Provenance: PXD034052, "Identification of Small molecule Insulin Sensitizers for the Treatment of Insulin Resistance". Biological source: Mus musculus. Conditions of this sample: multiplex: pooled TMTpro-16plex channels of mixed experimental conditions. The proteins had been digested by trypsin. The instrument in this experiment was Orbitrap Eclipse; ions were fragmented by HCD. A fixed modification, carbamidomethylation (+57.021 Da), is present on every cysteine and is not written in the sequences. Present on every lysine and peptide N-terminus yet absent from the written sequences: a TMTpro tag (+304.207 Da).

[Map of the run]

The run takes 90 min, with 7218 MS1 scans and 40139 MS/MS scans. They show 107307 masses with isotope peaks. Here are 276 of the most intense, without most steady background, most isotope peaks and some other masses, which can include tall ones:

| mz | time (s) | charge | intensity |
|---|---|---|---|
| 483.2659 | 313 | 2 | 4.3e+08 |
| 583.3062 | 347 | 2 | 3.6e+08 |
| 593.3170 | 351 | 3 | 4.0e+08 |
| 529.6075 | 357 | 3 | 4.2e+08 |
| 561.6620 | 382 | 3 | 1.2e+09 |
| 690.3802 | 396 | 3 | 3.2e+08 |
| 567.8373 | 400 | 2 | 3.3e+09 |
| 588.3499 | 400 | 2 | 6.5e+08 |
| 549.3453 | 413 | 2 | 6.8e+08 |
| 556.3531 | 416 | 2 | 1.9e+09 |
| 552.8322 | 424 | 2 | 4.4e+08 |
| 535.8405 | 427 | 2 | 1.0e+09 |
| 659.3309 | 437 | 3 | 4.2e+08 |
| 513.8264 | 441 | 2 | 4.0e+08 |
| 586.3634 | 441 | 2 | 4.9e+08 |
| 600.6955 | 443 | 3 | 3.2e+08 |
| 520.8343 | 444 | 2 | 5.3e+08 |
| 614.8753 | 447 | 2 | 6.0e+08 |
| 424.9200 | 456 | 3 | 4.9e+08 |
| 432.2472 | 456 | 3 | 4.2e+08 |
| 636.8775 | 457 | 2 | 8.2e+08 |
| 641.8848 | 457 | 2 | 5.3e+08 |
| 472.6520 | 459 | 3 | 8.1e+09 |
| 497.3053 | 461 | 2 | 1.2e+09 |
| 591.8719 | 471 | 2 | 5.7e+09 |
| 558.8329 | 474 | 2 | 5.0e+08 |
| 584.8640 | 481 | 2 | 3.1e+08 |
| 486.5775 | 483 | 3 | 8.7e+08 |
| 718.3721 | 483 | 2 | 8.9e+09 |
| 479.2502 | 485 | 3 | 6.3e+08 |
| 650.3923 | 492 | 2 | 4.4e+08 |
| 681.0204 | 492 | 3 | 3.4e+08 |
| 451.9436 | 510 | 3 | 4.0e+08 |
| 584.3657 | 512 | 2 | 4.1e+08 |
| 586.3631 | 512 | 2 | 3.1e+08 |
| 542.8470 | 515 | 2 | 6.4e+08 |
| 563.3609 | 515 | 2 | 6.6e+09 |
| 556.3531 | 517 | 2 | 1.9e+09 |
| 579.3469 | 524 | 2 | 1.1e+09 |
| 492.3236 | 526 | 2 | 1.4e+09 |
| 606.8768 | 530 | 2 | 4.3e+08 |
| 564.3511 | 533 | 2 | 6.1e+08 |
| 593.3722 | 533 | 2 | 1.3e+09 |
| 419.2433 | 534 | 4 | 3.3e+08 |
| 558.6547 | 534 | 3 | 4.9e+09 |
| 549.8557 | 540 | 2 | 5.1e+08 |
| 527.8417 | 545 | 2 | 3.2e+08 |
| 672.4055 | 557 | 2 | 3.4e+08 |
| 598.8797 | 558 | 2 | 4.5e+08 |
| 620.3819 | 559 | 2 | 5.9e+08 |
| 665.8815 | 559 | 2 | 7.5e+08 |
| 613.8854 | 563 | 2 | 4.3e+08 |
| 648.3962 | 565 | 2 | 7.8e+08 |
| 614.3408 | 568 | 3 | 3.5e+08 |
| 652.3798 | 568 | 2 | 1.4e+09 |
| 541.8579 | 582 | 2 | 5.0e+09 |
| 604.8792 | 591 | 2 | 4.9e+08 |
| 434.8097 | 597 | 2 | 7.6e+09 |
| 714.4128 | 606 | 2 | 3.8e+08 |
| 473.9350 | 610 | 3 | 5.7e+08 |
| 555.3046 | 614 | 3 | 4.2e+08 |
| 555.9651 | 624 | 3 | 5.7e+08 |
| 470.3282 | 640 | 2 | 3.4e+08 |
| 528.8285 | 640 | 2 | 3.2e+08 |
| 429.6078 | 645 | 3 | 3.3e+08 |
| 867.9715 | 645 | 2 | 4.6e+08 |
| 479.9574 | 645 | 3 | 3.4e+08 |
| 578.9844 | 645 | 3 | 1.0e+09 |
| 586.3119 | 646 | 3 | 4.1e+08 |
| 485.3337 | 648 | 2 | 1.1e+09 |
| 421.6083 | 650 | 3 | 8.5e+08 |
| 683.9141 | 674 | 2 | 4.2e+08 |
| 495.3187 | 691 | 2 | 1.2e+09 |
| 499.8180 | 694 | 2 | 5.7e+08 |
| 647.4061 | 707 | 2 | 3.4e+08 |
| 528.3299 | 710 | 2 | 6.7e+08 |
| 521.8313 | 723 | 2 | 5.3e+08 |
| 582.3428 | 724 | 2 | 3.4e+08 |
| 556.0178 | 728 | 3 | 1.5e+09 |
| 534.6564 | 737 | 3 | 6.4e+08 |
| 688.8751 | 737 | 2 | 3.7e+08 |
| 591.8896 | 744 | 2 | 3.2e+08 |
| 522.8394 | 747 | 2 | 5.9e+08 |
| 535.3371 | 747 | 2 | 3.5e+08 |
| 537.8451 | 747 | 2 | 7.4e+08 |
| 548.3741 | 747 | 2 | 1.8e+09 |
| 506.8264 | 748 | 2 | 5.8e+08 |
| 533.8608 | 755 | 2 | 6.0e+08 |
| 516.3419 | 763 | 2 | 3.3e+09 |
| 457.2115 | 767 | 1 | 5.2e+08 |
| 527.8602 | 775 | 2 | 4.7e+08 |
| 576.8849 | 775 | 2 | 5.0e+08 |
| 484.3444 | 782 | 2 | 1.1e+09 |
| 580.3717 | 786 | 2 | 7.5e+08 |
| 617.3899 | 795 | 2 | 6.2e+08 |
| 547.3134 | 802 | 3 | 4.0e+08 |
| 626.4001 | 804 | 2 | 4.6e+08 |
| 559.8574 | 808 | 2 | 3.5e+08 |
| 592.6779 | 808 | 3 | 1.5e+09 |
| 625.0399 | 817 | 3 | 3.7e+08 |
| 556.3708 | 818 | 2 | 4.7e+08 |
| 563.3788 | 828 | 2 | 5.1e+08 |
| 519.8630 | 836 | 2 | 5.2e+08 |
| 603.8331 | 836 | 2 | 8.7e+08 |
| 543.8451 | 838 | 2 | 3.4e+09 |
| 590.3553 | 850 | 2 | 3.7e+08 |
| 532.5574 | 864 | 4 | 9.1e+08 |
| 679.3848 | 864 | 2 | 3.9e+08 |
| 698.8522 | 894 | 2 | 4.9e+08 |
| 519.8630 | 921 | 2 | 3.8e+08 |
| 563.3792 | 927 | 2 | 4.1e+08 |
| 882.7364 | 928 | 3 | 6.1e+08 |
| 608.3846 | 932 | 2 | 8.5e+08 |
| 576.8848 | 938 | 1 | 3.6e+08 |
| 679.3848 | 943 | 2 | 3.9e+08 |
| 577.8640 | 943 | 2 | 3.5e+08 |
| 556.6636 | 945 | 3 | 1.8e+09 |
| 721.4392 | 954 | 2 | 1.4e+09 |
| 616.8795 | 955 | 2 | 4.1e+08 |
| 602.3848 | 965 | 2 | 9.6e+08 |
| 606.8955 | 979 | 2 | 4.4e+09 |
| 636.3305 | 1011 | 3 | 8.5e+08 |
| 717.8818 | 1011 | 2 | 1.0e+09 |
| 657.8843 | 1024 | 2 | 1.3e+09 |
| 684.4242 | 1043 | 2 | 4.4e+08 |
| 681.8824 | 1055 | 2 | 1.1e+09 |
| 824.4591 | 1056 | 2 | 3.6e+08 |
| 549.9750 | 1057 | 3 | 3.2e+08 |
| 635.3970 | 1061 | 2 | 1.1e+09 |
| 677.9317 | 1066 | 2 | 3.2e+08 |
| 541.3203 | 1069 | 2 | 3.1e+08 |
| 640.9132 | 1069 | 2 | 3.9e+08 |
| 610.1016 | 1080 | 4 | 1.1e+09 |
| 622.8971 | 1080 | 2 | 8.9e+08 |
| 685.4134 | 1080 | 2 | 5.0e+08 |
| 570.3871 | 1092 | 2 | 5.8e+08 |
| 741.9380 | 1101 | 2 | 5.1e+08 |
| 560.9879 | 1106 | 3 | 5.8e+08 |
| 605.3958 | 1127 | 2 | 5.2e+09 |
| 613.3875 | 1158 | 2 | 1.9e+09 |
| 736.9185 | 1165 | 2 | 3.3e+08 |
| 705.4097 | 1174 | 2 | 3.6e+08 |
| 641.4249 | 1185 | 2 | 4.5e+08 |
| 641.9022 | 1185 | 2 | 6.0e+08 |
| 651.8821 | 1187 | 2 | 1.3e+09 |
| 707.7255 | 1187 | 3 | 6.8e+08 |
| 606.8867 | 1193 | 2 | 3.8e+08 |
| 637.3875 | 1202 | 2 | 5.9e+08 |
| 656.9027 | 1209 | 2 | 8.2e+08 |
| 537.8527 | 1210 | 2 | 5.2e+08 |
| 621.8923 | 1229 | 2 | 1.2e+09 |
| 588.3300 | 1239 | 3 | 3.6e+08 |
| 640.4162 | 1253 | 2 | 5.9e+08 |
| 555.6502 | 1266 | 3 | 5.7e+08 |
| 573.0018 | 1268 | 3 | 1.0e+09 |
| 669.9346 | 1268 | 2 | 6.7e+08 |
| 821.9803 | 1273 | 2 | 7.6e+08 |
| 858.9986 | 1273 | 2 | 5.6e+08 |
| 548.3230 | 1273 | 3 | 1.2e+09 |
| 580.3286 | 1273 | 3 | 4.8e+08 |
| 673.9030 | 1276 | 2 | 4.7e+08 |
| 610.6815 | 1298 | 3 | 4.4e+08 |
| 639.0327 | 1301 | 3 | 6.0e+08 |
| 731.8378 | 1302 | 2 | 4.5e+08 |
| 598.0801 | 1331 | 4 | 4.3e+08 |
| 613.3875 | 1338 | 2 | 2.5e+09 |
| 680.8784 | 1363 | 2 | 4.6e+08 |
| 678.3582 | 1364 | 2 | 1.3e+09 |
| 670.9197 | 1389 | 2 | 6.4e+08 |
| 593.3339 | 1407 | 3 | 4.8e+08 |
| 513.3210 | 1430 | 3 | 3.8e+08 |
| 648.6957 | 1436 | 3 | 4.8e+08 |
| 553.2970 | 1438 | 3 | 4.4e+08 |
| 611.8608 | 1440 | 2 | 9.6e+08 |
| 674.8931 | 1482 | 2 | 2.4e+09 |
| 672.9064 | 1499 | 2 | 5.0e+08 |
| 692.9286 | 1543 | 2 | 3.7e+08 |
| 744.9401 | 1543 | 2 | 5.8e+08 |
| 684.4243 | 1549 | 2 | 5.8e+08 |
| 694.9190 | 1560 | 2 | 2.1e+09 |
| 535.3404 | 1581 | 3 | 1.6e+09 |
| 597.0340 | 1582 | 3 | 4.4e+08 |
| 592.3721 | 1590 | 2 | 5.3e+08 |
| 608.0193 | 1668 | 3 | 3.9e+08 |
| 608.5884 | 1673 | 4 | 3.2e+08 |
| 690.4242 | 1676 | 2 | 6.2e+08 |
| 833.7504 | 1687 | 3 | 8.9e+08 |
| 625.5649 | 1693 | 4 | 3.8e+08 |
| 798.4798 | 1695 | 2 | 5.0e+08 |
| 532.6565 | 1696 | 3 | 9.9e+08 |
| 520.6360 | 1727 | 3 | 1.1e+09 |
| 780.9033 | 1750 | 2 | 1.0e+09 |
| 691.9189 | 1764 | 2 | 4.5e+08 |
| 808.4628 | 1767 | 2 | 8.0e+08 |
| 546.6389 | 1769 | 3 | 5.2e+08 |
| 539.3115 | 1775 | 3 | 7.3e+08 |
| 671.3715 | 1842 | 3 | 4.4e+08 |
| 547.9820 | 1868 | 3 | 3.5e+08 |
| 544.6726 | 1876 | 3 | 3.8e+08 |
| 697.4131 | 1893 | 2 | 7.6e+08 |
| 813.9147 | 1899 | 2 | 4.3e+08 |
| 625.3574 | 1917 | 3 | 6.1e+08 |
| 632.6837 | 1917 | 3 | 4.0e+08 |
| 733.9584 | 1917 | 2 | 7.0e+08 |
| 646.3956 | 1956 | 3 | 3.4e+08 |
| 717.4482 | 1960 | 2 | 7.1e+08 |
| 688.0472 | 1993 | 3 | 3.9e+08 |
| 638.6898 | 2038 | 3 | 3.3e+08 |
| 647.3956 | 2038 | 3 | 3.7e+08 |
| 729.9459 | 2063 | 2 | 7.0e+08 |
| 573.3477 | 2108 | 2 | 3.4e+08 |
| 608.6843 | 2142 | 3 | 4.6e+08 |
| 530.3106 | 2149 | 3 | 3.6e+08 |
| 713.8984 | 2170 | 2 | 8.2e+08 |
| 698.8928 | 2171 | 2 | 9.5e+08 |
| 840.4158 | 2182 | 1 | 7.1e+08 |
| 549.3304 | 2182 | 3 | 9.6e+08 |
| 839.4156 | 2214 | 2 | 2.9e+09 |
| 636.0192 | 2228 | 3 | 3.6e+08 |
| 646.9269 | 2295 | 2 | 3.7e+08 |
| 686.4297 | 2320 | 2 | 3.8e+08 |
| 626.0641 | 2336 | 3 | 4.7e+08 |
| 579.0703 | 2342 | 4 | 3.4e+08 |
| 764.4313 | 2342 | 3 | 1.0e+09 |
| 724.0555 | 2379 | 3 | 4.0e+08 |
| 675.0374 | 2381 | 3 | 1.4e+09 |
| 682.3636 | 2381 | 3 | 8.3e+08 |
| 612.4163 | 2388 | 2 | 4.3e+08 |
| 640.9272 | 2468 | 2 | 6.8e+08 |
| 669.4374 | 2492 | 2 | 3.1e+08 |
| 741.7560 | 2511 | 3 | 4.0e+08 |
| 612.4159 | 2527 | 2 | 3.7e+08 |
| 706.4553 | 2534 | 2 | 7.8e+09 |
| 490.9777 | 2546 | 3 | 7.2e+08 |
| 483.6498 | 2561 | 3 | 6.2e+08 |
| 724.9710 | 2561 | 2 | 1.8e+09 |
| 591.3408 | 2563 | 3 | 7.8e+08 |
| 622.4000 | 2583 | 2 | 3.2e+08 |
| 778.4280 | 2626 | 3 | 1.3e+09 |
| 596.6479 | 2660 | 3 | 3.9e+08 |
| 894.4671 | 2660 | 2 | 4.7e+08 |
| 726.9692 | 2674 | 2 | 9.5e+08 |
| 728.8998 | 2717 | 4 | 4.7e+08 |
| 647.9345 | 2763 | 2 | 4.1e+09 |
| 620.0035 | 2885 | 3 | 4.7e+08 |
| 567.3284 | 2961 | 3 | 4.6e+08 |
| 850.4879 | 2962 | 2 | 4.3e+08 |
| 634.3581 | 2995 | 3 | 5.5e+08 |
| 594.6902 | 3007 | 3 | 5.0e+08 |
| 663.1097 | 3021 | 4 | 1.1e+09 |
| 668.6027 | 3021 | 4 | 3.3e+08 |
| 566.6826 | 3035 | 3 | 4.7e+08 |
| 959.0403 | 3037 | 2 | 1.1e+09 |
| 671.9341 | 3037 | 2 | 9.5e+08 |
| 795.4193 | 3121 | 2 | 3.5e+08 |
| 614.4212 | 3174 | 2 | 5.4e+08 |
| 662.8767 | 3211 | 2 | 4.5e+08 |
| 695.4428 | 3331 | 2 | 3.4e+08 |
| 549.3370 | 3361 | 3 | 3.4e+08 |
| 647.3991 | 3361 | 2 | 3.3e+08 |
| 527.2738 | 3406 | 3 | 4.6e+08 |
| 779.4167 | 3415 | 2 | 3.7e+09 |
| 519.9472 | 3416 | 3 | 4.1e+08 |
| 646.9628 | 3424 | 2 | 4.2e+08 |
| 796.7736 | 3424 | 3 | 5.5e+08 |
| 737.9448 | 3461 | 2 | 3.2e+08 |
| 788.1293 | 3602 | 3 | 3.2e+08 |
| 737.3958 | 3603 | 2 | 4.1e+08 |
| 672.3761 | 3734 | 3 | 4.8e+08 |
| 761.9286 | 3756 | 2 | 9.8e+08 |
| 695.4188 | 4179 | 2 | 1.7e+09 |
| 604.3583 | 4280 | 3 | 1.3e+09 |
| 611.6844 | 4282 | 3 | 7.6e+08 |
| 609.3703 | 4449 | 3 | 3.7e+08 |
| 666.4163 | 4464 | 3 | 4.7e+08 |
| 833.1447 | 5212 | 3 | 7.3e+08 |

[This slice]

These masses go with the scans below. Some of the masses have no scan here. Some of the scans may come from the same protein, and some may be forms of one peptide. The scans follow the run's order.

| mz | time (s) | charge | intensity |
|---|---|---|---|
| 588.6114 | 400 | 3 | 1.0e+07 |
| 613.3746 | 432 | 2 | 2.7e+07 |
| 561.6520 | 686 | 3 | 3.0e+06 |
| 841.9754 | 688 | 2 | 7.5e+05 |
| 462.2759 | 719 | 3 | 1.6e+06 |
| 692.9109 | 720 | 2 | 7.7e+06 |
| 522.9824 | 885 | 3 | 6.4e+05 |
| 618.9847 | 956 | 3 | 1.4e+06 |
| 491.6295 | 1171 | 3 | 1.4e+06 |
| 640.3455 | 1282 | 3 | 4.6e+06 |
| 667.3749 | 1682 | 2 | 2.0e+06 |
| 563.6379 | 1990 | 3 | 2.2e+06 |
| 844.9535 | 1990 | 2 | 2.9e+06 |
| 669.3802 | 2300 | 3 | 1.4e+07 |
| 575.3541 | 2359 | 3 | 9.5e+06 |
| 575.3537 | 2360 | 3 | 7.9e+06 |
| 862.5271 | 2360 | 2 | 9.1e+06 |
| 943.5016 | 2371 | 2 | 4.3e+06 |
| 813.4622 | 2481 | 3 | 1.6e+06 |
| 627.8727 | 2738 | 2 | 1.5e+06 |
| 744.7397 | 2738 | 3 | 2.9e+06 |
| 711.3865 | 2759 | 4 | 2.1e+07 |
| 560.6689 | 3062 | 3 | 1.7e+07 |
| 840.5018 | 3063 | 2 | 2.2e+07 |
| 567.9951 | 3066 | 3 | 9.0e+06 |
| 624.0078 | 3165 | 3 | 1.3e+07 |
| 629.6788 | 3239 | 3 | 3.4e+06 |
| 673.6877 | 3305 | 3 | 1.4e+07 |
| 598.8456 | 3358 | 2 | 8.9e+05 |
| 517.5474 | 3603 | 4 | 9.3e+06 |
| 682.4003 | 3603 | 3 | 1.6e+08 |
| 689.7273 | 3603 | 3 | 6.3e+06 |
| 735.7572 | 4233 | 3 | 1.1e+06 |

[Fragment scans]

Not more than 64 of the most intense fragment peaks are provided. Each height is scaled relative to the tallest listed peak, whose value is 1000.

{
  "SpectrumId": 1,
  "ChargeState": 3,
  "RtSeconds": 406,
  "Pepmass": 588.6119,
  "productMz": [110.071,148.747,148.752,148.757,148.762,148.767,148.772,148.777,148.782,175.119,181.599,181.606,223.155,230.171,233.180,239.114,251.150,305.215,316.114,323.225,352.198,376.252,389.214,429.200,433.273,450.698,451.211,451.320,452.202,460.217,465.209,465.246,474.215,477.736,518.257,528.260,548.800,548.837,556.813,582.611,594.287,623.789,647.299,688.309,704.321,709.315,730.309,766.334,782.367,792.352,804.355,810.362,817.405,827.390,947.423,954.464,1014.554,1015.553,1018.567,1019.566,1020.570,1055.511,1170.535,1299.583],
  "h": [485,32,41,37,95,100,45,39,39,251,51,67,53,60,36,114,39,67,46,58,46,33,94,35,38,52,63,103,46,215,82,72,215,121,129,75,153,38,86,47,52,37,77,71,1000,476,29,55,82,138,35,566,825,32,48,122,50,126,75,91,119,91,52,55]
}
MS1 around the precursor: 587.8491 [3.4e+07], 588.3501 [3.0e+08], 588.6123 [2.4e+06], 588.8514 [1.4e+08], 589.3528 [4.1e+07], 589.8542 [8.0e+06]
Potential peptides:
1) CEDTHLGEEVDR (high)
Source protein: Nardilysin (Nrdc, Q8BHG1)
Identified fragments: 110.071: immonium H; 175.119: y1+; 223.155: int. HL-CO; 239.114: int. TH; 251.150: int. HL; 305.215: cleaved tag; 316.114: int. GEE; 352.198: int. THL; 389.214: y3+; 429.200: int. LGEE; 465.209: b5-H2O++; 465.246: b1+; 474.215: b5++; 477.736: y8++; 518.257: y4+; 528.260: y9++; 582.611: parent-H2O+++; 594.287: b2+; 623.789: b8++; 647.299: y5+; 688.309: b9++; 704.321: y6+; 709.315: b3+; 782.367: a4+; 792.352: b4-H2O+; 810.362: b4+; 817.405: y7+; 947.423: b5+; 954.464: y8+; 1055.511: y9+; 1170.535: y10+; 1299.583: y11+

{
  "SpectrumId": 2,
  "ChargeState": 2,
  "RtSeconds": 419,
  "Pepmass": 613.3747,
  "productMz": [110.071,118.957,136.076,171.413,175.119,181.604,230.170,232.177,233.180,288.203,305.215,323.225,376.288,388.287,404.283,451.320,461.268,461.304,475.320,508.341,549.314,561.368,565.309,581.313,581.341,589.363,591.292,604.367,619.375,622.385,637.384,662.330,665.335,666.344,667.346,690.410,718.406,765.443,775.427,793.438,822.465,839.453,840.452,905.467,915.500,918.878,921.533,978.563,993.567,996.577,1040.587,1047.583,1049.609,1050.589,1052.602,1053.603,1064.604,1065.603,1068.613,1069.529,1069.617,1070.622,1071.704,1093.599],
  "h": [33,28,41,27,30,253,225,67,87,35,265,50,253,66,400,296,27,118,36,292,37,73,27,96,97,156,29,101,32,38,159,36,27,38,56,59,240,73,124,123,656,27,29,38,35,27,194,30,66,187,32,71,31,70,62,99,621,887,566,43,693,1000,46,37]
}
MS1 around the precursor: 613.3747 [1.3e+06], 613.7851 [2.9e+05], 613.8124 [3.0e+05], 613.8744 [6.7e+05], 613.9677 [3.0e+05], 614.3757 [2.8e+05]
Potential peptides: no confident match

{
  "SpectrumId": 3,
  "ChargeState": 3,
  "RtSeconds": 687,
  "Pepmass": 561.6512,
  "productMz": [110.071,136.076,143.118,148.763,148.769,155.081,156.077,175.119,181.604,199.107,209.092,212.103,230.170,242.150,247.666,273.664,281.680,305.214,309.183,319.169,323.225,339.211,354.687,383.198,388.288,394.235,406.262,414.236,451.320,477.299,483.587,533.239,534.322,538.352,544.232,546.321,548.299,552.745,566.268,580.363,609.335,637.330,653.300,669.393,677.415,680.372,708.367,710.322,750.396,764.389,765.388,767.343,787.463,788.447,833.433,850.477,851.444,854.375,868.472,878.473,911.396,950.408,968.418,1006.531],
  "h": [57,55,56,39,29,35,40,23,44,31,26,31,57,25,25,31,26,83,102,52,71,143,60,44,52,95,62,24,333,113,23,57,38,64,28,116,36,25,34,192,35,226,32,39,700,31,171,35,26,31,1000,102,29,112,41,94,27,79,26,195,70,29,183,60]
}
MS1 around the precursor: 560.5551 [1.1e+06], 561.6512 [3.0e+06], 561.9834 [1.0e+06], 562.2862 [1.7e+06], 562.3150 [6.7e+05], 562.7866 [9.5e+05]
Potential peptides:
1) TACAGIQPEK (high)
Source protein: NAD-dependent malic enzyme, mitochondrial (Me2, Q99KE1)
Identified fragments: 242.150: int. IQ; 281.680: y2-H2O++; 305.214: cleaved tag; 339.211: y3++; 394.235: y4-H2O++; 406.262: b1+; 451.320: y1+; 477.299: b2+; 580.363: y2+; 609.335: a3+; 637.330: b3+; 677.415: y3+; 680.372: a4+; 708.367: b4+; 765.388: b5+; 787.463: y4-H2O+; 788.447: y4-NH3+; 850.477: a6+; 878.473: b6+; 1006.531: b7+

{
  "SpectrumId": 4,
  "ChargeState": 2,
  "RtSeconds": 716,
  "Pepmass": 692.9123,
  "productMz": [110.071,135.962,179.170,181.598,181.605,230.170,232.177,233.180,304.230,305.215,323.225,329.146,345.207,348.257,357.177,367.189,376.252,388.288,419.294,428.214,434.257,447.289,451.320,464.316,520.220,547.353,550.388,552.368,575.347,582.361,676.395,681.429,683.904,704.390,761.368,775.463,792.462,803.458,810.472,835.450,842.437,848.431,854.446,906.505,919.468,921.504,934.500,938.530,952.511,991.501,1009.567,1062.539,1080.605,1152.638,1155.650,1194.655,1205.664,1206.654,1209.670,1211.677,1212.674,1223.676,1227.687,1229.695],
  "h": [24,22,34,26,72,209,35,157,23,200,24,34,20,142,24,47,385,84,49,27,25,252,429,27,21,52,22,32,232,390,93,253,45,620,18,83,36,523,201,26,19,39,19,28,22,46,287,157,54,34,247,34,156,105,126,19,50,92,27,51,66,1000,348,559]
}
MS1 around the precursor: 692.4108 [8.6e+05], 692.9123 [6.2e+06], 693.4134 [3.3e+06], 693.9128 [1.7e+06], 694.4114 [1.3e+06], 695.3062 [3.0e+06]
Potential peptides:
1) AAQEVMK (high)
Source protein: Ubiquitin-like modifier-activating enzyme 1 (Uba1, Q02053) (or a close relative)
Identified fragments: 305.215: cleaved tag; 329.146: int. AQE; 348.257: a1+; 357.177: int. QEV; 376.252: b1+; 419.294: a2+; 428.214: int. AQEV; 447.289: b2+; 451.320: y1+; 547.353: a3+; 575.347: b3+; 582.361: y2+; 676.395: a4+; 681.429: y3+; 683.904: parent-H2O++; 704.390: b4+; 775.463: a5+; 792.462: y4-H2O+; 803.458: b5+; 810.472: y4+; 906.505: a6+; 921.504: y5-NH3+; 934.500: b6+; 938.530: y5+; 1009.567: y6+

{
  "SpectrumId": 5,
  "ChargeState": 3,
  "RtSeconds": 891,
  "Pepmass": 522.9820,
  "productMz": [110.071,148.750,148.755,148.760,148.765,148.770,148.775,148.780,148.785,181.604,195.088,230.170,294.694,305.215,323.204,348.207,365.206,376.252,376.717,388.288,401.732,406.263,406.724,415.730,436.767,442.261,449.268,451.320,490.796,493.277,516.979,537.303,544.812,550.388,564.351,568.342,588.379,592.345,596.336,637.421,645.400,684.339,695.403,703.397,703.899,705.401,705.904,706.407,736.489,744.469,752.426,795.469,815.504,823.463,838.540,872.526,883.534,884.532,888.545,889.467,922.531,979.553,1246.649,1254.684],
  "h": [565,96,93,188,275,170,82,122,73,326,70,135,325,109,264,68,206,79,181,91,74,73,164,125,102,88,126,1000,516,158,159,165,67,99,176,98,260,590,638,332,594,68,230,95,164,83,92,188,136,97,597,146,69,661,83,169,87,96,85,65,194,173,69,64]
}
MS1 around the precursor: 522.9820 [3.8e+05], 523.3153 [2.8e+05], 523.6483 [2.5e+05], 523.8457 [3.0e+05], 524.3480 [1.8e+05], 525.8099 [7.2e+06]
Potential peptides:
1) SGFVGAVGHK (high)
Source protein: Peroxisomal multifunctional enzyme type 2 (Hsd17b4, P51660)
Identified fragments: 110.071: immonium H; 195.088: int. GH; 294.694: y2++; 305.215: cleaved tag; 323.204: y3++; 436.767: y6++; 449.268: b2+; 451.320: y1+; 516.979: parent-H2O+++; 568.342: a3+; 588.379: y2+; 596.336: b3+; 645.400: y3+; 695.403: b4+; 744.469: y4+; 752.426: b5+; 795.469: a6+; 815.504: y5+; 823.463: b6+; 872.526: y6+; 922.531: b7+; 979.553: b8+

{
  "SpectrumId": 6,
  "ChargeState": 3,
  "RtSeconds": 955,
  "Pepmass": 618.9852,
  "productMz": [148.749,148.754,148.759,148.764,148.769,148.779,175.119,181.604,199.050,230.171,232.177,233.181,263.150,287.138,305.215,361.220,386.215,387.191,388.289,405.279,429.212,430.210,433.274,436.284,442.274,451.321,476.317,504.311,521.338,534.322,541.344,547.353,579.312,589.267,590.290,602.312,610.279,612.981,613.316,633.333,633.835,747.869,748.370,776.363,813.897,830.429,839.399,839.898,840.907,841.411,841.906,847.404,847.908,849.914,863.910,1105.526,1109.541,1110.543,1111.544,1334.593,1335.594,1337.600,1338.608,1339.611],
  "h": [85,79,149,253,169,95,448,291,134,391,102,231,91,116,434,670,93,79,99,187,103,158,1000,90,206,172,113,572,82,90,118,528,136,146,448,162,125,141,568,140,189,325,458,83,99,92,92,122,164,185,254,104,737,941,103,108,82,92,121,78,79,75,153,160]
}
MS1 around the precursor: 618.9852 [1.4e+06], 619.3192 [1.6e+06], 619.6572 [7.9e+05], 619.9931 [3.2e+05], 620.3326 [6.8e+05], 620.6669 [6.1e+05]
Potential peptides: no confident match

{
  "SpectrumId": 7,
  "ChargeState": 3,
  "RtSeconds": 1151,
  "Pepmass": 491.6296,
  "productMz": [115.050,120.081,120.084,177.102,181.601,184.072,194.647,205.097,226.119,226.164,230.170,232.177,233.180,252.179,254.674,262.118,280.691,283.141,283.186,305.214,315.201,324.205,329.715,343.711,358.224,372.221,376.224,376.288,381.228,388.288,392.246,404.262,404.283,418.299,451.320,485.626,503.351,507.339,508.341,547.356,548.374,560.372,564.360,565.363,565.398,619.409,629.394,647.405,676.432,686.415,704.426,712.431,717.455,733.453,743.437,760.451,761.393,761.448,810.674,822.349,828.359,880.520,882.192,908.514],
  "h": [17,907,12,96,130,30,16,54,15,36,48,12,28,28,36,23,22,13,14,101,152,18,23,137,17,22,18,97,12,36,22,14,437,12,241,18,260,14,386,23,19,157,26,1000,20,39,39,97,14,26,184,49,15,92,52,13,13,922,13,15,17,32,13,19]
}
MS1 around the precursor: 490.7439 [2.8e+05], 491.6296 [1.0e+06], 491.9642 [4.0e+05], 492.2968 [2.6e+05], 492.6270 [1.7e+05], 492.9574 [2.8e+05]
Potential peptides:
1) VVGSGGFGGK (high)
Source protein: Peroxisomal multifunctional enzyme type 2 (Hsd17b4, P51660)
Identified fragments: 115.050: int. GG; 120.081: immonium F; 177.102: int. GF-CO; 205.097: int. GF; 226.164: y1++; 254.674: y2++; 262.118: int. GGF; 283.186: y3++; 305.214: cleaved tag; 376.288: a1+; 404.283: b1+; 451.320: y1+; 485.626: parent-H2O+++; 503.351: b2+; 508.341: y2+; 547.356: y3-H2O+; 560.372: b3+; 565.363: y3+; 619.409: a4+; 629.394: b4-H2O+; 647.405: b4+; 676.432: a5+; 686.415: b5-H2O+; 704.426: b5+; 712.431: y4+; 733.453: a6+; 743.437: b6-H2O+; 761.448: b6+; 880.520: a7+; 908.514: b7+

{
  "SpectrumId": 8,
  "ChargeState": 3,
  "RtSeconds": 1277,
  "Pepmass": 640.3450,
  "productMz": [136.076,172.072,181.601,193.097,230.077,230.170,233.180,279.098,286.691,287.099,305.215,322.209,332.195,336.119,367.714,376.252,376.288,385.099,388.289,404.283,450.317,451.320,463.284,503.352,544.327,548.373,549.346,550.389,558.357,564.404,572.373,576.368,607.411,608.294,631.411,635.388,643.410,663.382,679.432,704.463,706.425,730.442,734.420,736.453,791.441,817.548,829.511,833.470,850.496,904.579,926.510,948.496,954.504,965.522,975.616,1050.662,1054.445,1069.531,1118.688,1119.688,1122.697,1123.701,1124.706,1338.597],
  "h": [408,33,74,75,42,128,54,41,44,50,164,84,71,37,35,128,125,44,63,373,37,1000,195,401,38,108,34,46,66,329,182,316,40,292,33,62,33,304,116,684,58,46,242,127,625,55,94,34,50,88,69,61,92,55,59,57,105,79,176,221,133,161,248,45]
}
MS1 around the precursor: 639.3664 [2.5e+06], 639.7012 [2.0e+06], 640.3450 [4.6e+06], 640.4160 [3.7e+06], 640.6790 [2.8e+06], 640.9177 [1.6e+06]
Potential peptides:
1) VVCAGYDNGDIK (high)
Source protein: Dynein axonemal assembly factor 10 (Dnaaf10, Q8BGF3)
Identified fragments: 136.076: immonium Y; 172.072: int. NG; 230.077: int. DN; 279.098: int. YD; 287.099: int. DNG; 305.215: cleaved tag; 336.119: int. GYD; 376.288: a1+; 404.283: b1+; 451.320: y1+; 503.352: b2+; 564.404: y2+; 635.388: a3+; 663.382: b3+; 679.432: y3+; 706.425: a4+; 734.420: b4+; 736.453: y4+; 791.441: b5+; 833.470: y5-NH3+; 850.496: y5+; 926.510: a6+; 948.496: y6-NH3+; 954.504: b6+; 965.522: y6+; 1069.531: b7+; 1338.597: b10-NH3+

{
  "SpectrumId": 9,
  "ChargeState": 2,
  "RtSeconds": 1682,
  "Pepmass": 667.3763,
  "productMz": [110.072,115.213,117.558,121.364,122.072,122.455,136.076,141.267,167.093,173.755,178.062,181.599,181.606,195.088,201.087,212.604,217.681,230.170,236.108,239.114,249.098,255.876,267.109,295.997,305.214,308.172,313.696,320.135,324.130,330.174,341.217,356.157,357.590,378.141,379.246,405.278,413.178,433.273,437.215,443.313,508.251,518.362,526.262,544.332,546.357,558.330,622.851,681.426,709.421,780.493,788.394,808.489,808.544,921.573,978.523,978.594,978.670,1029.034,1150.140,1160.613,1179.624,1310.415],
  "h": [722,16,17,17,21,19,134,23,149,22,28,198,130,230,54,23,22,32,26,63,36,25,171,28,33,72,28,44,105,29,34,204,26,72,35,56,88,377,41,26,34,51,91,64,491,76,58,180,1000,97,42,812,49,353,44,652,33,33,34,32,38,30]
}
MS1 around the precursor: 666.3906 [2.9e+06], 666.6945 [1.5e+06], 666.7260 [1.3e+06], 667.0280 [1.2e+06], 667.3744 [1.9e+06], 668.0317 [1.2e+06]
Potential peptides:
1) QLYVLGHEA (high)
Source protein: Ubiquitin-like modifier-activating enzyme 1 (Uba1, Q02053) (or a close relative)
Identified fragments: 110.072: immonium H; 136.076: immonium Y; 167.093: int. GH-CO; 195.088: int. GH; 201.087: y2-H2O+; 239.114: int. HE-CO; 249.098: int. HE-H2O; 267.109: int. HE; 305.214: cleaved tag; 308.172: int. LGH; 324.130: int. GHE; 356.157: y3+; 405.278: a1+; 413.178: y4+; 433.273: b1+; 437.215: int. LGHE; 508.251: y5-H2O+; 518.362: a2+; 526.262: y5+; 546.357: b2+; 558.330: b7++; 622.851: b8++; 681.426: a3+; 709.421: b3+; 780.493: a4+; 788.394: y7+; 808.489: b4+; 921.573: b5+; 978.594: b6+

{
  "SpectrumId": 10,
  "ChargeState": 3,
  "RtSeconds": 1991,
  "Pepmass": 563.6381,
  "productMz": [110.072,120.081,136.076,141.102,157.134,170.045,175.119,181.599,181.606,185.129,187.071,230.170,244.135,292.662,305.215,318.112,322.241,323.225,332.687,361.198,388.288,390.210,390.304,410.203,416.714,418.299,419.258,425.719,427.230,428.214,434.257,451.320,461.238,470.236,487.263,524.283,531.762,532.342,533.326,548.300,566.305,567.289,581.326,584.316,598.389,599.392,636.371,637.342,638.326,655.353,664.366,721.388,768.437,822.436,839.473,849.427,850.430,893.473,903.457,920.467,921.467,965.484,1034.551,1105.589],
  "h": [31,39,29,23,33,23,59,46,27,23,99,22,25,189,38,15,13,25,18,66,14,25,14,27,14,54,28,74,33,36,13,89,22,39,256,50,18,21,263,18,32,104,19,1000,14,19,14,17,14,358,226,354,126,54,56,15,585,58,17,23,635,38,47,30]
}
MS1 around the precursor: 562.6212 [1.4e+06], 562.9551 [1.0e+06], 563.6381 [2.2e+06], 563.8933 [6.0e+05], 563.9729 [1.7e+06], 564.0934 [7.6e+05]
Potential peptides:
1) LDMGEALAPPSQR (high)
Source protein: Proline-, glutamic acid- and leucine-rich protein 1 (Pelp1, Q9DBD5)
Identified fragments: 157.134: int. AL-CO; 175.119: y1+; 185.129: int. AL; 187.071: int. GE; 244.135: y4++; 292.662: y5++; 305.215: cleaved tag; 318.112: int. MGE; 390.210: y3+; 390.304: a1+; 410.203: int. PPSQ; 418.299: b1+; 470.236: y4-NH3+; 487.263: y4+; 533.326: b2+; 566.305: y5-H2O+; 567.289: y5-NH3+; 584.316: y5+; 636.371: a3+; 637.342: y6-H2O+; 638.326: y6-NH3+; 655.353: y6+; 664.366: b3+; 721.388: b4+; 768.437: y7+; 822.436: a5+; 839.473: y8+; 850.430: b5+; 893.473: a6+; 903.457: b6-H2O+; 921.467: b6+; 1034.551: b7+; 1105.589: b8+

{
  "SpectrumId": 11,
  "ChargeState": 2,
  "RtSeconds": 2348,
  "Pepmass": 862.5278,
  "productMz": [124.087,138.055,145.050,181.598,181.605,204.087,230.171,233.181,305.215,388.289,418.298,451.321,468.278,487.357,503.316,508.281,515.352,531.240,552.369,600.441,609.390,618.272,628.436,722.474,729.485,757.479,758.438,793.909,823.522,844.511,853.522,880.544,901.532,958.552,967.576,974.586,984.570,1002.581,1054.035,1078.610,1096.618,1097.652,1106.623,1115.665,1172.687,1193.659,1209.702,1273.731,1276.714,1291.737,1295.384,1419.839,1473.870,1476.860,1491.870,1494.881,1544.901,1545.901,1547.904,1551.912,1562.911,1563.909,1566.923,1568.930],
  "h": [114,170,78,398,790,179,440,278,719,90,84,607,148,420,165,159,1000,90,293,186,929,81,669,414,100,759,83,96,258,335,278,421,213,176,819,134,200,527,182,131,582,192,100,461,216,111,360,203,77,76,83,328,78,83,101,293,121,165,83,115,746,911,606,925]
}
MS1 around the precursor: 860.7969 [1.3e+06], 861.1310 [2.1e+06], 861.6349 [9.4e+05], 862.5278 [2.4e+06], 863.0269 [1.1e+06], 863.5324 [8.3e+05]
Potential peptides:
1) PLLESGTLGTK (high)
Source protein: Ubiquitin-like modifier-activating enzyme 1 (Uba1, Q02053) (or a close relative)
Identified fragments: 305.215: cleaved tag; 451.321: y1+; 487.357: a2+; 515.352: b2+; 552.369: y2+; 600.441: a3+; 609.390: y3+; 628.436: b3+; 722.474: y4+; 729.485: a4+; 757.479: b4+; 823.522: y5+; 844.511: b5+; 853.522: parent-H2O++; 880.544: y6+; 901.532: b6+; 967.576: y7+; 974.586: a7+; 984.570: b7-H2O+; 1002.581: b7+; 1078.610: y8-H2O+; 1096.618: y8+; 1097.652: b8-H2O+; 1115.665: b8+; 1172.687: b9+; 1209.702: y9+; 1273.731: b10+

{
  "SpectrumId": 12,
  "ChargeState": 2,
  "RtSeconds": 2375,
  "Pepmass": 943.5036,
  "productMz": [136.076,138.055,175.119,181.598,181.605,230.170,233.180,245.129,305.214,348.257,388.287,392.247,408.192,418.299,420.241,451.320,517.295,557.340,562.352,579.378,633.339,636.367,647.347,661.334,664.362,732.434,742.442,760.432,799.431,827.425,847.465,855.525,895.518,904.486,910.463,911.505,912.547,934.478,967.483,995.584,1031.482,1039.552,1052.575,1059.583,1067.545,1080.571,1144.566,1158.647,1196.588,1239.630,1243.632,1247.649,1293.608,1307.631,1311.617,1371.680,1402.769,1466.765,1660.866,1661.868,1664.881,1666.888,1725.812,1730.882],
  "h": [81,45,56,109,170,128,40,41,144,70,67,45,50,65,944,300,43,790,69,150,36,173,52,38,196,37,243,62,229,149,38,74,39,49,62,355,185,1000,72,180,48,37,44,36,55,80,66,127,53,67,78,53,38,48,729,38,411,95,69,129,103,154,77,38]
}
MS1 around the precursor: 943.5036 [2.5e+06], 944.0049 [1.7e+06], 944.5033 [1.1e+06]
Potential peptides:
1) DPFYM[+15.9949]GLYQK (high)
Source protein: NAD-dependent malic enzyme, mitochondrial (Me2, Q99KE1)
Identified fragments: 136.076: immonium Y; 305.214: cleaved tag; 392.247: a1+; 408.192: int. PFY; 420.241: b1+; 451.320: y1+; 517.295: b2+; 562.352: y2-NH3+; 579.378: y2+; 636.367: a3+; 664.362: b3+; 742.442: y3+; 799.431: a4+; 827.425: b4+; 855.525: y4+; 895.518: y5-NH3+; 910.463: b5-CH4SO+; 911.505: parent-CH4SO++; 912.547: y5+; 967.483: b6-CH4SO+; 995.584: y6-CH4SO+; 1031.482: b6+; 1059.583: y6+; 1080.571: b7-CH4SO+; 1144.566: b7+; 1158.647: y7-CH4SO+; 1243.632: b8-CH4SO+; 1307.631: b8+; 1402.769: y9-CH4SO+; 1466.765: y9+

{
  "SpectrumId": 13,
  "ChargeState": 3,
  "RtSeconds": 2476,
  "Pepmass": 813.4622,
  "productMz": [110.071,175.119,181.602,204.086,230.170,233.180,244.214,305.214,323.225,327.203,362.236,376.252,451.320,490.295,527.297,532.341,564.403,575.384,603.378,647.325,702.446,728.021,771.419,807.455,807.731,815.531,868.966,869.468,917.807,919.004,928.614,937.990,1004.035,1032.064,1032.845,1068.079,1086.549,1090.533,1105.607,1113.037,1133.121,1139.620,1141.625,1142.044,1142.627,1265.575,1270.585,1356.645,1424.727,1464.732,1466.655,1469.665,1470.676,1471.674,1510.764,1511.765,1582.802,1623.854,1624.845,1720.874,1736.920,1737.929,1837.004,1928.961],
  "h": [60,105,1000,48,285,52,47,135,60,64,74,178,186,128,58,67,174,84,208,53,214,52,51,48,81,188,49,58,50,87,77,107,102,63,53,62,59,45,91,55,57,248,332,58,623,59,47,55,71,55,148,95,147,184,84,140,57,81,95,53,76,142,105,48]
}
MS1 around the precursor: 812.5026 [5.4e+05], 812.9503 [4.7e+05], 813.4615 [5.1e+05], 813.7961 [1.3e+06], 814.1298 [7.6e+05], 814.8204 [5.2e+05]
Potential peptides:
1) ANLVLLSGANEGRCDLK (high)
Source protein: Nardilysin (Nrdc, Q8BHG1)
Identified fragments: 305.214: cleaved tag; 327.203: int. NLV; 376.252: b1+; 451.320: y1+; 490.295: b2+; 564.403: y2+; 575.384: a3+; 603.378: b3+; 702.446: b4+; 807.455: parent-H2O+++; 815.531: b5+; 868.966: y13++; 869.468: y13++ isotope; 928.614: b6+; 937.990: b15++; 1032.064: y16++; 1510.764: y11+; 1511.765: y11+ isotope; 1623.854: y12+; 1624.845: y12+ isotope; 1736.920: y13+; 1737.929: y13+ isotope

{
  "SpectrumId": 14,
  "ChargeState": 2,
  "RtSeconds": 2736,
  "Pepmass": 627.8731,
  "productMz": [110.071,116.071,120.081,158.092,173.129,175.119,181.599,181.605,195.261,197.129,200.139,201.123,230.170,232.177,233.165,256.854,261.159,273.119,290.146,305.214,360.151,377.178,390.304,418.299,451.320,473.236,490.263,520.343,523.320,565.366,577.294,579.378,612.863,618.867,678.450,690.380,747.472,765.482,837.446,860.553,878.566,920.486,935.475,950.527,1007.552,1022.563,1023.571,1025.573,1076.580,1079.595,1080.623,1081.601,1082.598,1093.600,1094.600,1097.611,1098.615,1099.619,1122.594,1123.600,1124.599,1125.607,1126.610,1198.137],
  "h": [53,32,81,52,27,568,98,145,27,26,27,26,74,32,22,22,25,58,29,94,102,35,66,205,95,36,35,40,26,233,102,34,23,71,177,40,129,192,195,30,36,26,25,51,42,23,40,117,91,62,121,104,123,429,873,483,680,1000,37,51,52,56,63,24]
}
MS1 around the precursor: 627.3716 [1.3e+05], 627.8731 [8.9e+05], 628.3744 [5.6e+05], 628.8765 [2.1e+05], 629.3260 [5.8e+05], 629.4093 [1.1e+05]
Potential peptides:
1) LFISISDR (high)
Source protein: NAD-dependent malic enzyme, mitochondrial (Me2, Q99KE1)
Identified fragments: 120.081: immonium F; 158.092: y1-NH3+; 175.119: y1+; 273.119: y2-NH3+; 290.146: y2+; 305.214: cleaved tag; 360.151: y3-NH3+; 377.178: y3+; 390.304: a1+; 418.299: b1+; 473.236: y4-NH3+; 490.263: y4+; 565.366: b2+; 577.294: y5+; 618.867: parent-H2O++; 678.450: b3+; 690.380: y6+; 747.472: b4-H2O+; 765.482: b4+; 837.446: y7+; 860.553: b5-H2O+; 878.566: b5+; 1080.623: b7+

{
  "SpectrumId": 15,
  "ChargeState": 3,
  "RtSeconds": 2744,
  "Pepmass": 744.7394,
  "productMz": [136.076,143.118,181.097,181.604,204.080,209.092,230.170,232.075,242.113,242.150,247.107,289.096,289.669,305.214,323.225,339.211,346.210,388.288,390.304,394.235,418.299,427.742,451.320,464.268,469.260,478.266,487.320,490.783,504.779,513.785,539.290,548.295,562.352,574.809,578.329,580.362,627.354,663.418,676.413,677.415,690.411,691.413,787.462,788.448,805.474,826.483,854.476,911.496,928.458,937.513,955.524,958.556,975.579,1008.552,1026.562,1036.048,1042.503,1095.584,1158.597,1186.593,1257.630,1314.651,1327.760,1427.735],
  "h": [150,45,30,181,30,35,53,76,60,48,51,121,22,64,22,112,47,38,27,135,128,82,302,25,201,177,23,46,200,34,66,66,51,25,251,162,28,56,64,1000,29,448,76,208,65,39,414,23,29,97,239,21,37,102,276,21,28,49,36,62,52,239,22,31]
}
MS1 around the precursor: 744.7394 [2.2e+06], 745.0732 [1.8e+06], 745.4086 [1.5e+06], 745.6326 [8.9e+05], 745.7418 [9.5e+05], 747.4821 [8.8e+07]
Relative to scan 3, the neutral mass is about 549.26 Da heavier. Recurring here: that scan's y1+, y2+, y3+ and y3++. Moved by the same mass: that scan's b1+ to 955.524 (b5+ here), b2+ to 1026.562 (b6+ here), b3+ to 1186.593 (b7+ here), b4+ to 1257.630 (b8+ here), b5+ to 1314.651 (b9+ here).
Potential peptides:
1) LCLYTACAGIQPEK (high)
Source protein: NAD-dependent malic enzyme, mitochondrial (Me2, Q99KE1)
Identified fragments: 136.076: immonium Y; 204.080: int. AC-CO; 232.075: int. AC; 242.150: int. IQ; 289.096: int. CAG; 305.214: cleaved tag; 339.211: y3++; 390.304: a1+; 394.235: y4-H2O++; 418.299: b1+; 451.320: y1+; 562.352: y2-H2O+; 578.329: b2+; 580.362: y2+; 663.418: a3+; 677.415: y3+; 691.413: b3+; 787.462: y4-H2O+; 788.448: y4-NH3+; 805.474: y4+; 826.483: a4+; 854.476: b4+; 937.513: b5-H2O+; 955.524: b5+; 958.556: y6-NH3+; 975.579: y6+; 1008.552: b6-H2O+; 1026.562: b6+; 1158.597: a7+; 1186.593: b7+; 1257.630: b8+; 1314.651: b9+; 1427.735: b10+

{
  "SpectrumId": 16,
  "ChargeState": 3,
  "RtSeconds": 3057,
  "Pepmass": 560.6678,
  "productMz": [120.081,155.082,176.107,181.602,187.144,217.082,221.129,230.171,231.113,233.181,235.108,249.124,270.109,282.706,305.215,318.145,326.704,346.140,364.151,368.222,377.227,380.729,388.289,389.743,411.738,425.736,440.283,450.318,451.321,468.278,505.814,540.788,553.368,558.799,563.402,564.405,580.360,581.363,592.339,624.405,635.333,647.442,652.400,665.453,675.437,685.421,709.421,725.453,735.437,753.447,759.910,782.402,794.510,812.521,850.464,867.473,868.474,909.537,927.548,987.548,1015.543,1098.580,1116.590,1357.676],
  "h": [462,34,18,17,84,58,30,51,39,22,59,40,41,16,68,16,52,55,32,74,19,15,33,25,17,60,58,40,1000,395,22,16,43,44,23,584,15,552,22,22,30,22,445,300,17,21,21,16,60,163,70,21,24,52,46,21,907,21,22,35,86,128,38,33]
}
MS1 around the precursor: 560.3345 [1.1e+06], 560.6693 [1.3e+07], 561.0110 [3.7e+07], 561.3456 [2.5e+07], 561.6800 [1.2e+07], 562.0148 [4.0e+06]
Potential peptides:
1) YIATDFTLK (high)
Source protein: Nardilysin (Nrdc, Q8BHG1)
Identified fragments: 120.081: immonium F; 217.082: int. TD; 221.129: int. FT-CO; 231.113: int. FT-H2O; 249.124: int. FT; 282.706: y2++; 305.215: cleaved tag; 346.140: int. TDF-H2O; 364.151: int. TDF; 440.283: a1+; 451.321: y1+; 468.278: b1+; 553.368: a2+; 564.405: y2+; 581.363: b2+; 624.405: a3+; 647.442: y3-H2O+; 652.400: b3+; 665.453: y3+; 725.453: a4+; 735.437: b4-H2O+; 753.447: b4+; 794.510: y4-H2O+; 812.521: y4+; 850.464: b5-H2O+; 868.474: b5+; 909.537: y5-H2O+; 927.548: y5+; 987.548: a6+; 1015.543: b6+; 1098.580: b7-H2O+; 1116.590: b7+

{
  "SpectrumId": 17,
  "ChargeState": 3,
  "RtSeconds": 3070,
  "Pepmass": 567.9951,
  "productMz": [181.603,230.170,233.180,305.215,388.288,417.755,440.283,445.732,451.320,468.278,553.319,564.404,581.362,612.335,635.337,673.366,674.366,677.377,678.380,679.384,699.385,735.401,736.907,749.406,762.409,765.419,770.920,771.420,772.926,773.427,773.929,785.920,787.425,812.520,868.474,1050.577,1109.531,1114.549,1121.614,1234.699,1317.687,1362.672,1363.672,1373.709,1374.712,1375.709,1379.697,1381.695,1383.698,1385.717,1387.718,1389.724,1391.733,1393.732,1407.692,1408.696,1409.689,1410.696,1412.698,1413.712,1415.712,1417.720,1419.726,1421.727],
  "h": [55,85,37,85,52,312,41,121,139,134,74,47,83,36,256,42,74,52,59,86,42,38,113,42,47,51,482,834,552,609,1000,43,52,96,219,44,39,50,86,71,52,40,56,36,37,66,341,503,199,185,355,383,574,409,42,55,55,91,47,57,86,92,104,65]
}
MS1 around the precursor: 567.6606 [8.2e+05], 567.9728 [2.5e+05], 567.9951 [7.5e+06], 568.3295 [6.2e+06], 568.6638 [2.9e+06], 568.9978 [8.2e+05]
Potential peptides:
1) YIATDFTLK with a sodium ion in place of a proton (+21.982 Da) (unlocalised) (low)
Source protein: Nardilysin (Nrdc, Q8BHG1), if the peptide is right
Identified fragments: 305.215: cleaved tag; 440.283: a1+; 451.320: y1+; 468.278: b1+; 564.404: y2+; 581.362: b2+; 812.520: y4+; 1050.577: y6+; 1121.614: y7+; 1234.699: y8+

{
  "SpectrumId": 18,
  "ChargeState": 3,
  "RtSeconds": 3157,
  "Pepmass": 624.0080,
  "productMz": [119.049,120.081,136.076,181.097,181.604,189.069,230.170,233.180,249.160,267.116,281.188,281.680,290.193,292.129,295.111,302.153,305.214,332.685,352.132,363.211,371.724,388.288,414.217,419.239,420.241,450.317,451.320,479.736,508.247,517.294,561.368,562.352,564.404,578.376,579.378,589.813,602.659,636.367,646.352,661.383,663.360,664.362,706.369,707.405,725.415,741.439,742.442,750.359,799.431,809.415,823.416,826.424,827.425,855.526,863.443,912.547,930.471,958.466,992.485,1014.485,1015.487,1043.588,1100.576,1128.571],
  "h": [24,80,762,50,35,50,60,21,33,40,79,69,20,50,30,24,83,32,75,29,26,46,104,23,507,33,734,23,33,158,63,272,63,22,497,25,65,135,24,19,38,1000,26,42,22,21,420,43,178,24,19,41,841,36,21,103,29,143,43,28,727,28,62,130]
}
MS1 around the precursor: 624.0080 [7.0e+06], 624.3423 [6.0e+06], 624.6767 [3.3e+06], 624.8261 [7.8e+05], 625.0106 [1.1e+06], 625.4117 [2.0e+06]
Compared with scan 12, the neutral mass is about 15.99 Da lighter. Shared peaks include that scan's b2+, b3+, b4+, y1+, y2+, y3+, y4+ and y5+. Shifted by that mass: that scan's b6+ to 1015.487, b7+ to 1128.571, y6+ to 1043.588.
Potential peptides:
1) DPFYMGLYQK (high)
Source protein: NAD-dependent malic enzyme, mitochondrial (Me2, Q99KE1)
Identified fragments: 120.081: immonium F; 136.076: immonium Y; 189.069: int. MG; 267.116: int. YM-CO; 281.680: y2-NH3++; 290.193: y2++; 292.129: int. YQ; 295.111: int. YM; 302.153: int. MGL; 305.214: cleaved tag; 352.132: int. YMG; 363.211: y3-NH3++; 371.724: y3++; 420.241: b1+; 451.320: y1+; 517.294: b2+; 561.368: y2-H2O+; 562.352: y2-NH3+; 579.378: y2+; 636.367: a3+; 646.352: b3-H2O+; 664.362: b3+; 725.415: y3-NH3+; 742.442: y3+; 799.431: a4+; 809.415: b4-H2O+; 827.425: b4+; 855.526: y4+; 912.547: y5+; 930.471: a5+; 958.466: b5+; 1015.487: b6+; 1043.588: y6+; 1100.576: a7+; 1128.571: b7+

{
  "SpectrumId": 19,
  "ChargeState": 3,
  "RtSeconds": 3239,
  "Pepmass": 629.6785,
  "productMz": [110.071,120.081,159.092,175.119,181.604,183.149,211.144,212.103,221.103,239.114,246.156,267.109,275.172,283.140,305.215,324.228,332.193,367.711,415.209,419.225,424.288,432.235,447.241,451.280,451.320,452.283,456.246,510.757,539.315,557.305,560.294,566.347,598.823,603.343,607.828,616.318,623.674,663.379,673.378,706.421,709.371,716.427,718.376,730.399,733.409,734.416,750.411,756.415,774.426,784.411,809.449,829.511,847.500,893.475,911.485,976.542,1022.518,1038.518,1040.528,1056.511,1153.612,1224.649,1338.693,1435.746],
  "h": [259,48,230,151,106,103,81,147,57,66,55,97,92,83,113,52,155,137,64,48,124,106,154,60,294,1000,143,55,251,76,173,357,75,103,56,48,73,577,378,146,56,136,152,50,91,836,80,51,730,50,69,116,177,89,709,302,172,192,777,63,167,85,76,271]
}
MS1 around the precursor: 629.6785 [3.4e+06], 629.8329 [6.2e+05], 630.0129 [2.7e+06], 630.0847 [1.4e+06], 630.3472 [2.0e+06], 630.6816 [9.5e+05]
Potential peptides:
1) FPNAIEHTLQWAR (high)
Source protein: Ubiquitin-like modifier-activating enzyme 1 (Uba1, Q02053)
Identified fragments: 110.071: immonium H; 120.081: immonium F; 159.092: immonium W; 175.119: y1+; 212.103: int. PN; 221.103: int. HT-H2O; 239.114: int. HT; 246.156: y2+; 267.109: int. EH; 283.140: int. PNA; 305.215: cleaved tag; 415.209: y3-NH3+; 424.288: a1+; 432.235: y3+; 447.241: y7-H2O++; 452.283: b1+; 456.246: y7++; 557.305: b7++; 560.294: y4+; 598.823: b8-H2O++; 607.828: b8++; 623.674: parent-H2O+++; 663.379: b3+; 673.378: y5+; 706.421: a4+; 709.371: y12-H2O++; 718.376: y12++; 734.416: b4+; 756.415: y6-H2O+; 774.426: y6+; 847.500: b5+; 893.475: y7-H2O+; 911.485: y7+; 976.542: b6+; 1022.518: y8-H2O+; 1040.528: y8+; 1153.612: y9+; 1224.649: y10+; 1338.693: y11+; 1435.746: y12+

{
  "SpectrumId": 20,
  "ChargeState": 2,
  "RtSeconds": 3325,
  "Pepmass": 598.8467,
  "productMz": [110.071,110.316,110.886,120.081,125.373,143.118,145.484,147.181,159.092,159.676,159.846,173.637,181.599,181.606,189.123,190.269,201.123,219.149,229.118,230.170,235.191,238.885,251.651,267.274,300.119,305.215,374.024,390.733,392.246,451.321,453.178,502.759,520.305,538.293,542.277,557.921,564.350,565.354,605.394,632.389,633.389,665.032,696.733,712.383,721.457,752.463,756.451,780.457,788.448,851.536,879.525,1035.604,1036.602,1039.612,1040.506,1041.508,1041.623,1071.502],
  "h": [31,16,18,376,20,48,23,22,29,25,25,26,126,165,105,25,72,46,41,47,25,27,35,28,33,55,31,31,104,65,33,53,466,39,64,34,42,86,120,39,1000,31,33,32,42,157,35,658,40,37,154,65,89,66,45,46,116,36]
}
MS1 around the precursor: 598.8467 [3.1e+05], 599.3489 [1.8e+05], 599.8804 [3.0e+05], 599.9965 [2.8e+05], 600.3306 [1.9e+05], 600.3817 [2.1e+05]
Potential peptides:
1) SQLFVEGL (fairly high)
Source protein: Nardilysin (Nrdc, Q8BHG1)
Identified fragments: 120.081: immonium F; 189.123: y2+; 201.123: int. VE-CO; 229.118: int. VE; 305.215: cleaved tag; 392.246: b1+; 520.305: b2+; 605.394: a3+; 633.389: b3+; 752.463: a4+; 780.457: b4+; 851.536: a5+; 879.525: b5+

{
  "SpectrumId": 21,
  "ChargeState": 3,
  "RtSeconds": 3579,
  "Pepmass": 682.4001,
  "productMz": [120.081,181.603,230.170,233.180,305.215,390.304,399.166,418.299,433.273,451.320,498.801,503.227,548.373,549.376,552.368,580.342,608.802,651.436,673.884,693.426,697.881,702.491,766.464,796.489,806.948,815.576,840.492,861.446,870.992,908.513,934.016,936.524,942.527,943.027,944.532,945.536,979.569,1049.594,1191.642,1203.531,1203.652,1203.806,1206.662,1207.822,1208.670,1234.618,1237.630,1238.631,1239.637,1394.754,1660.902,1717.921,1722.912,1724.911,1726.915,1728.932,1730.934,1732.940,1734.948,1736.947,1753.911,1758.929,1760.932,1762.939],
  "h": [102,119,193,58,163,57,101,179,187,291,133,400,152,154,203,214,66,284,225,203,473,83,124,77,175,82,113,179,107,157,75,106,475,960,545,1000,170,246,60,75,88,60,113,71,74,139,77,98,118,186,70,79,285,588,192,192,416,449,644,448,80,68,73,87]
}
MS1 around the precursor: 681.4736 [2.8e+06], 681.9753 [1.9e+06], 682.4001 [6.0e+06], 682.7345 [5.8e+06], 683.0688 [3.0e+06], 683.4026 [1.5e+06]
Potential peptides:
1) QFLFRPWDVTK (high)
Source protein: Ubiquitin-like modifier-activating enzyme 1 (Uba1, Q02053)
Identified fragments: 120.081: immonium F; 305.215: cleaved tag; 399.166: int. PWD; 433.273: b1+; 451.320: y1+; 498.801: b5++; 552.368: y2+; 580.342: b2+; 651.436: y3+; 693.426: b3+; 697.881: b8++; 766.464: y4+; 840.492: b4+; 979.569: b5-NH3+; 1049.594: y6+; 1394.754: b8+

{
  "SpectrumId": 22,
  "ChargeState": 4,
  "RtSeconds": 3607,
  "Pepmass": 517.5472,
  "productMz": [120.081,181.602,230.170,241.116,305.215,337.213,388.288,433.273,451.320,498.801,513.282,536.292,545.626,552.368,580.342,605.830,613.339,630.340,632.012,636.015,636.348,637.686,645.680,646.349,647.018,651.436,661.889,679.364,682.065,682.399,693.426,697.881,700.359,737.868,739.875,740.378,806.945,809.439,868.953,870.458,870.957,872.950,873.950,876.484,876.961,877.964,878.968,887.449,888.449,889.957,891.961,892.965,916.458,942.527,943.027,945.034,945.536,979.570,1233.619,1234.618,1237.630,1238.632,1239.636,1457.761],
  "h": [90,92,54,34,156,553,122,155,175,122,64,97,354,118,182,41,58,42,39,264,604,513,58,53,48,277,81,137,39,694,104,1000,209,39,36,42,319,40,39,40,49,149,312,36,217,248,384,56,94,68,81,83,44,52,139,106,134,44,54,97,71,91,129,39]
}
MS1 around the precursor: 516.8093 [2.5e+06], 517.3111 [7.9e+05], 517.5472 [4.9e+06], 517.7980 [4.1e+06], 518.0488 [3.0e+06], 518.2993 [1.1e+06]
Relative to scan 21, the neutral mass is about 21.98 Da heavier. Recurring here: that scan's b1+, b2+, b3+, b5++, y1+, y2+ and y3+.
Potential peptides:
1) QFLFRPWDVTK and a sodium ion in place of a proton (+21.982 Da), position not fixed by the fragments (fairly high)
Source protein: Ubiquitin-like modifier-activating enzyme 1 (Uba1, Q02053)
Identified fragments: 120.081: immonium F; 305.215: cleaved tag; 433.273: b1+; 451.320: y1+; 498.801: b5++; 536.292: y6++; 552.368: y2+; 580.342: b2+; 605.830: y7-NH3++; 651.436: y3+; 679.364: y8-NH3++; 693.426: b3+; 700.359: b8-NH3++; 809.439: y10-NH3++; 979.570: b5-NH3+

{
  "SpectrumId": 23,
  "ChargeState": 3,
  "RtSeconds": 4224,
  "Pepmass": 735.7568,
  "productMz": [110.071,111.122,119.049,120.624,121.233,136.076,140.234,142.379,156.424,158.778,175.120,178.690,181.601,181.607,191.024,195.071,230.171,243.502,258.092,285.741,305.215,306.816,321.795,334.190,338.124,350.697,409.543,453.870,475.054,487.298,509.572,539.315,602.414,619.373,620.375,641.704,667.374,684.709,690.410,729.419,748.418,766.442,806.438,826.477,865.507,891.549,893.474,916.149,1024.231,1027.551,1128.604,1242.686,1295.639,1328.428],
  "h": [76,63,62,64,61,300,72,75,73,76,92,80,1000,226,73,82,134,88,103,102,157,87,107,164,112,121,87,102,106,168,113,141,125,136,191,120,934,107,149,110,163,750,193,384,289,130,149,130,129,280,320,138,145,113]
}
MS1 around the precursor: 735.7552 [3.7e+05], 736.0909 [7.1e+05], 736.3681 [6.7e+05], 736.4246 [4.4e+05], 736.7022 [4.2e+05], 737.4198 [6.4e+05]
Potential peptides:
1) SFQVVVLTNSPLEAQLR (high)
Source protein: Ubiquitin-like modifier-activating enzyme 1 (Uba1, Q02053)
Identified fragments: 175.120: y1+; 305.215: cleaved tag; 487.298: y4+; 539.315: b2+; 667.374: b3+; 729.419: y6+; 766.442: b4+; 826.477: y7+; 865.507: b5+; 1027.551: y9+; 1128.604: y10+

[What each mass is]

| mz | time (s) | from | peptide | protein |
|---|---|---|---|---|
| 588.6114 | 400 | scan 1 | CEDTHLGEEVDR | Nrdc |
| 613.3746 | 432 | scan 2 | no label | - |
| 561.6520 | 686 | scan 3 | TACAGIQPEK | Me2 |
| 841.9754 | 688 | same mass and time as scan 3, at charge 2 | TACAGIQPEK | Me2 |
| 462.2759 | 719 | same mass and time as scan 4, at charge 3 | AAQEVMK | Uba1 (or a close relative) |
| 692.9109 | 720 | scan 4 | AAQEVMK | Uba1 (or a close relative) |
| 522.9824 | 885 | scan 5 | SGFVGAVGHK | Hsd17b4 |
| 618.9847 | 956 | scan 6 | no label | - |
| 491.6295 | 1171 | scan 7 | VVGSGGFGGK | Hsd17b4 |
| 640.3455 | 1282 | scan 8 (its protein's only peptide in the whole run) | VVCAGYDNGDIK | Dnaaf10 (rests on one peptide) |
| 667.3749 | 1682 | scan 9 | QLYVLGHEA | Uba1 (or a close relative) |
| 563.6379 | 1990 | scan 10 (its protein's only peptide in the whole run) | LDMGEALAPPSQR | Pelp1 (rests on one peptide) |
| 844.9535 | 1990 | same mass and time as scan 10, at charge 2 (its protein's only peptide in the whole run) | LDMGEALAPPSQR | Pelp1 (rests on one peptide) |
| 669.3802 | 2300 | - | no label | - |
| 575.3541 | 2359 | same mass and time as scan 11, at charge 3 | PLLESGTLGTK | Uba1 (or a close relative) |
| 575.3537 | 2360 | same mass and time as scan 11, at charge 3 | PLLESGTLGTK | Uba1 (or a close relative) |
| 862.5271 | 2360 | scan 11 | PLLESGTLGTK | Uba1 (or a close relative) |
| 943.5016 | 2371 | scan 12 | DPFYM[+15.9949]GLYQK | Me2 |
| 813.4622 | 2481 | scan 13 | ANLVLLSGANEGRCDLK | Nrdc |
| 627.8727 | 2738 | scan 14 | LFISISDR | Me2 |
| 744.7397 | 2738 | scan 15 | LCLYTACAGIQPEK | Me2 |
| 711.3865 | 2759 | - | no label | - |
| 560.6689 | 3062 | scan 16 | YIATDFTLK | Nrdc |
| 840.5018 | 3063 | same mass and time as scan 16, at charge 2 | YIATDFTLK | Nrdc |
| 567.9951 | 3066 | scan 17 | YIATDFTLK and a sodium ion in place of a proton (+21.982 Da), position not fixed by the fragments (only a guess) | Nrdc, if the peptide is right |
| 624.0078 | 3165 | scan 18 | DPFYMGLYQK | Me2 |
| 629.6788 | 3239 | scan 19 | FPNAIEHTLQWAR | Uba1 |
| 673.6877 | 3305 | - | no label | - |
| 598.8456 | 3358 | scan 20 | SQLFVEGL | Nrdc |
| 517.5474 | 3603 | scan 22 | QFLFRPWDVTK, carrying a sodium ion in place of a proton (+21.982 Da) at an undetermined site | Uba1 |
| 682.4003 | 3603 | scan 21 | QFLFRPWDVTK | Uba1 |
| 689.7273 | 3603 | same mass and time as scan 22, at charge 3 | QFLFRPWDVTK with a sodium ion in place of a proton (+21.982 Da) (unlocalised) | Uba1 |
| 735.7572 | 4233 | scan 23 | SFQVVVLTNSPLEAQLR | Uba1 |

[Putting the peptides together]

- Scans 1, 13, 16 and 20: 4 peptides of Nardilysin (Nrdc, Q8BHG1). These scans cover residues 618-634, 673-681, 864-871 and 1038-1049 of its 1161 residues. Scan 17 may belong here too.
- Scans 3, 12, 14, 15 and 18: 4 peptides of NAD-dependent malic enzyme, mitochondrial (Me2, Q99KE1). These scans cover residues 133-140, 184-197 and 215-224 of its 589 residues.
- Scans 4, 9, 11, 19, 21, 22 and 23: 6 peptides of Ubiquitin-like modifier-activating enzyme 1 (Uba1, Q02053). These scans cover residues 58-66, 158-174, 405-411, 516-526, 594-604 and 637-649 of its 1058 residues. 3 of the peptides could also come from a close relative.
- Scans 5 and 7: 2 peptides of Peroxisomal multifunctional enzyme type 2 (Hsd17b4, P51660). These scans cover residues 321-330 and 462-471 of its 735 residues.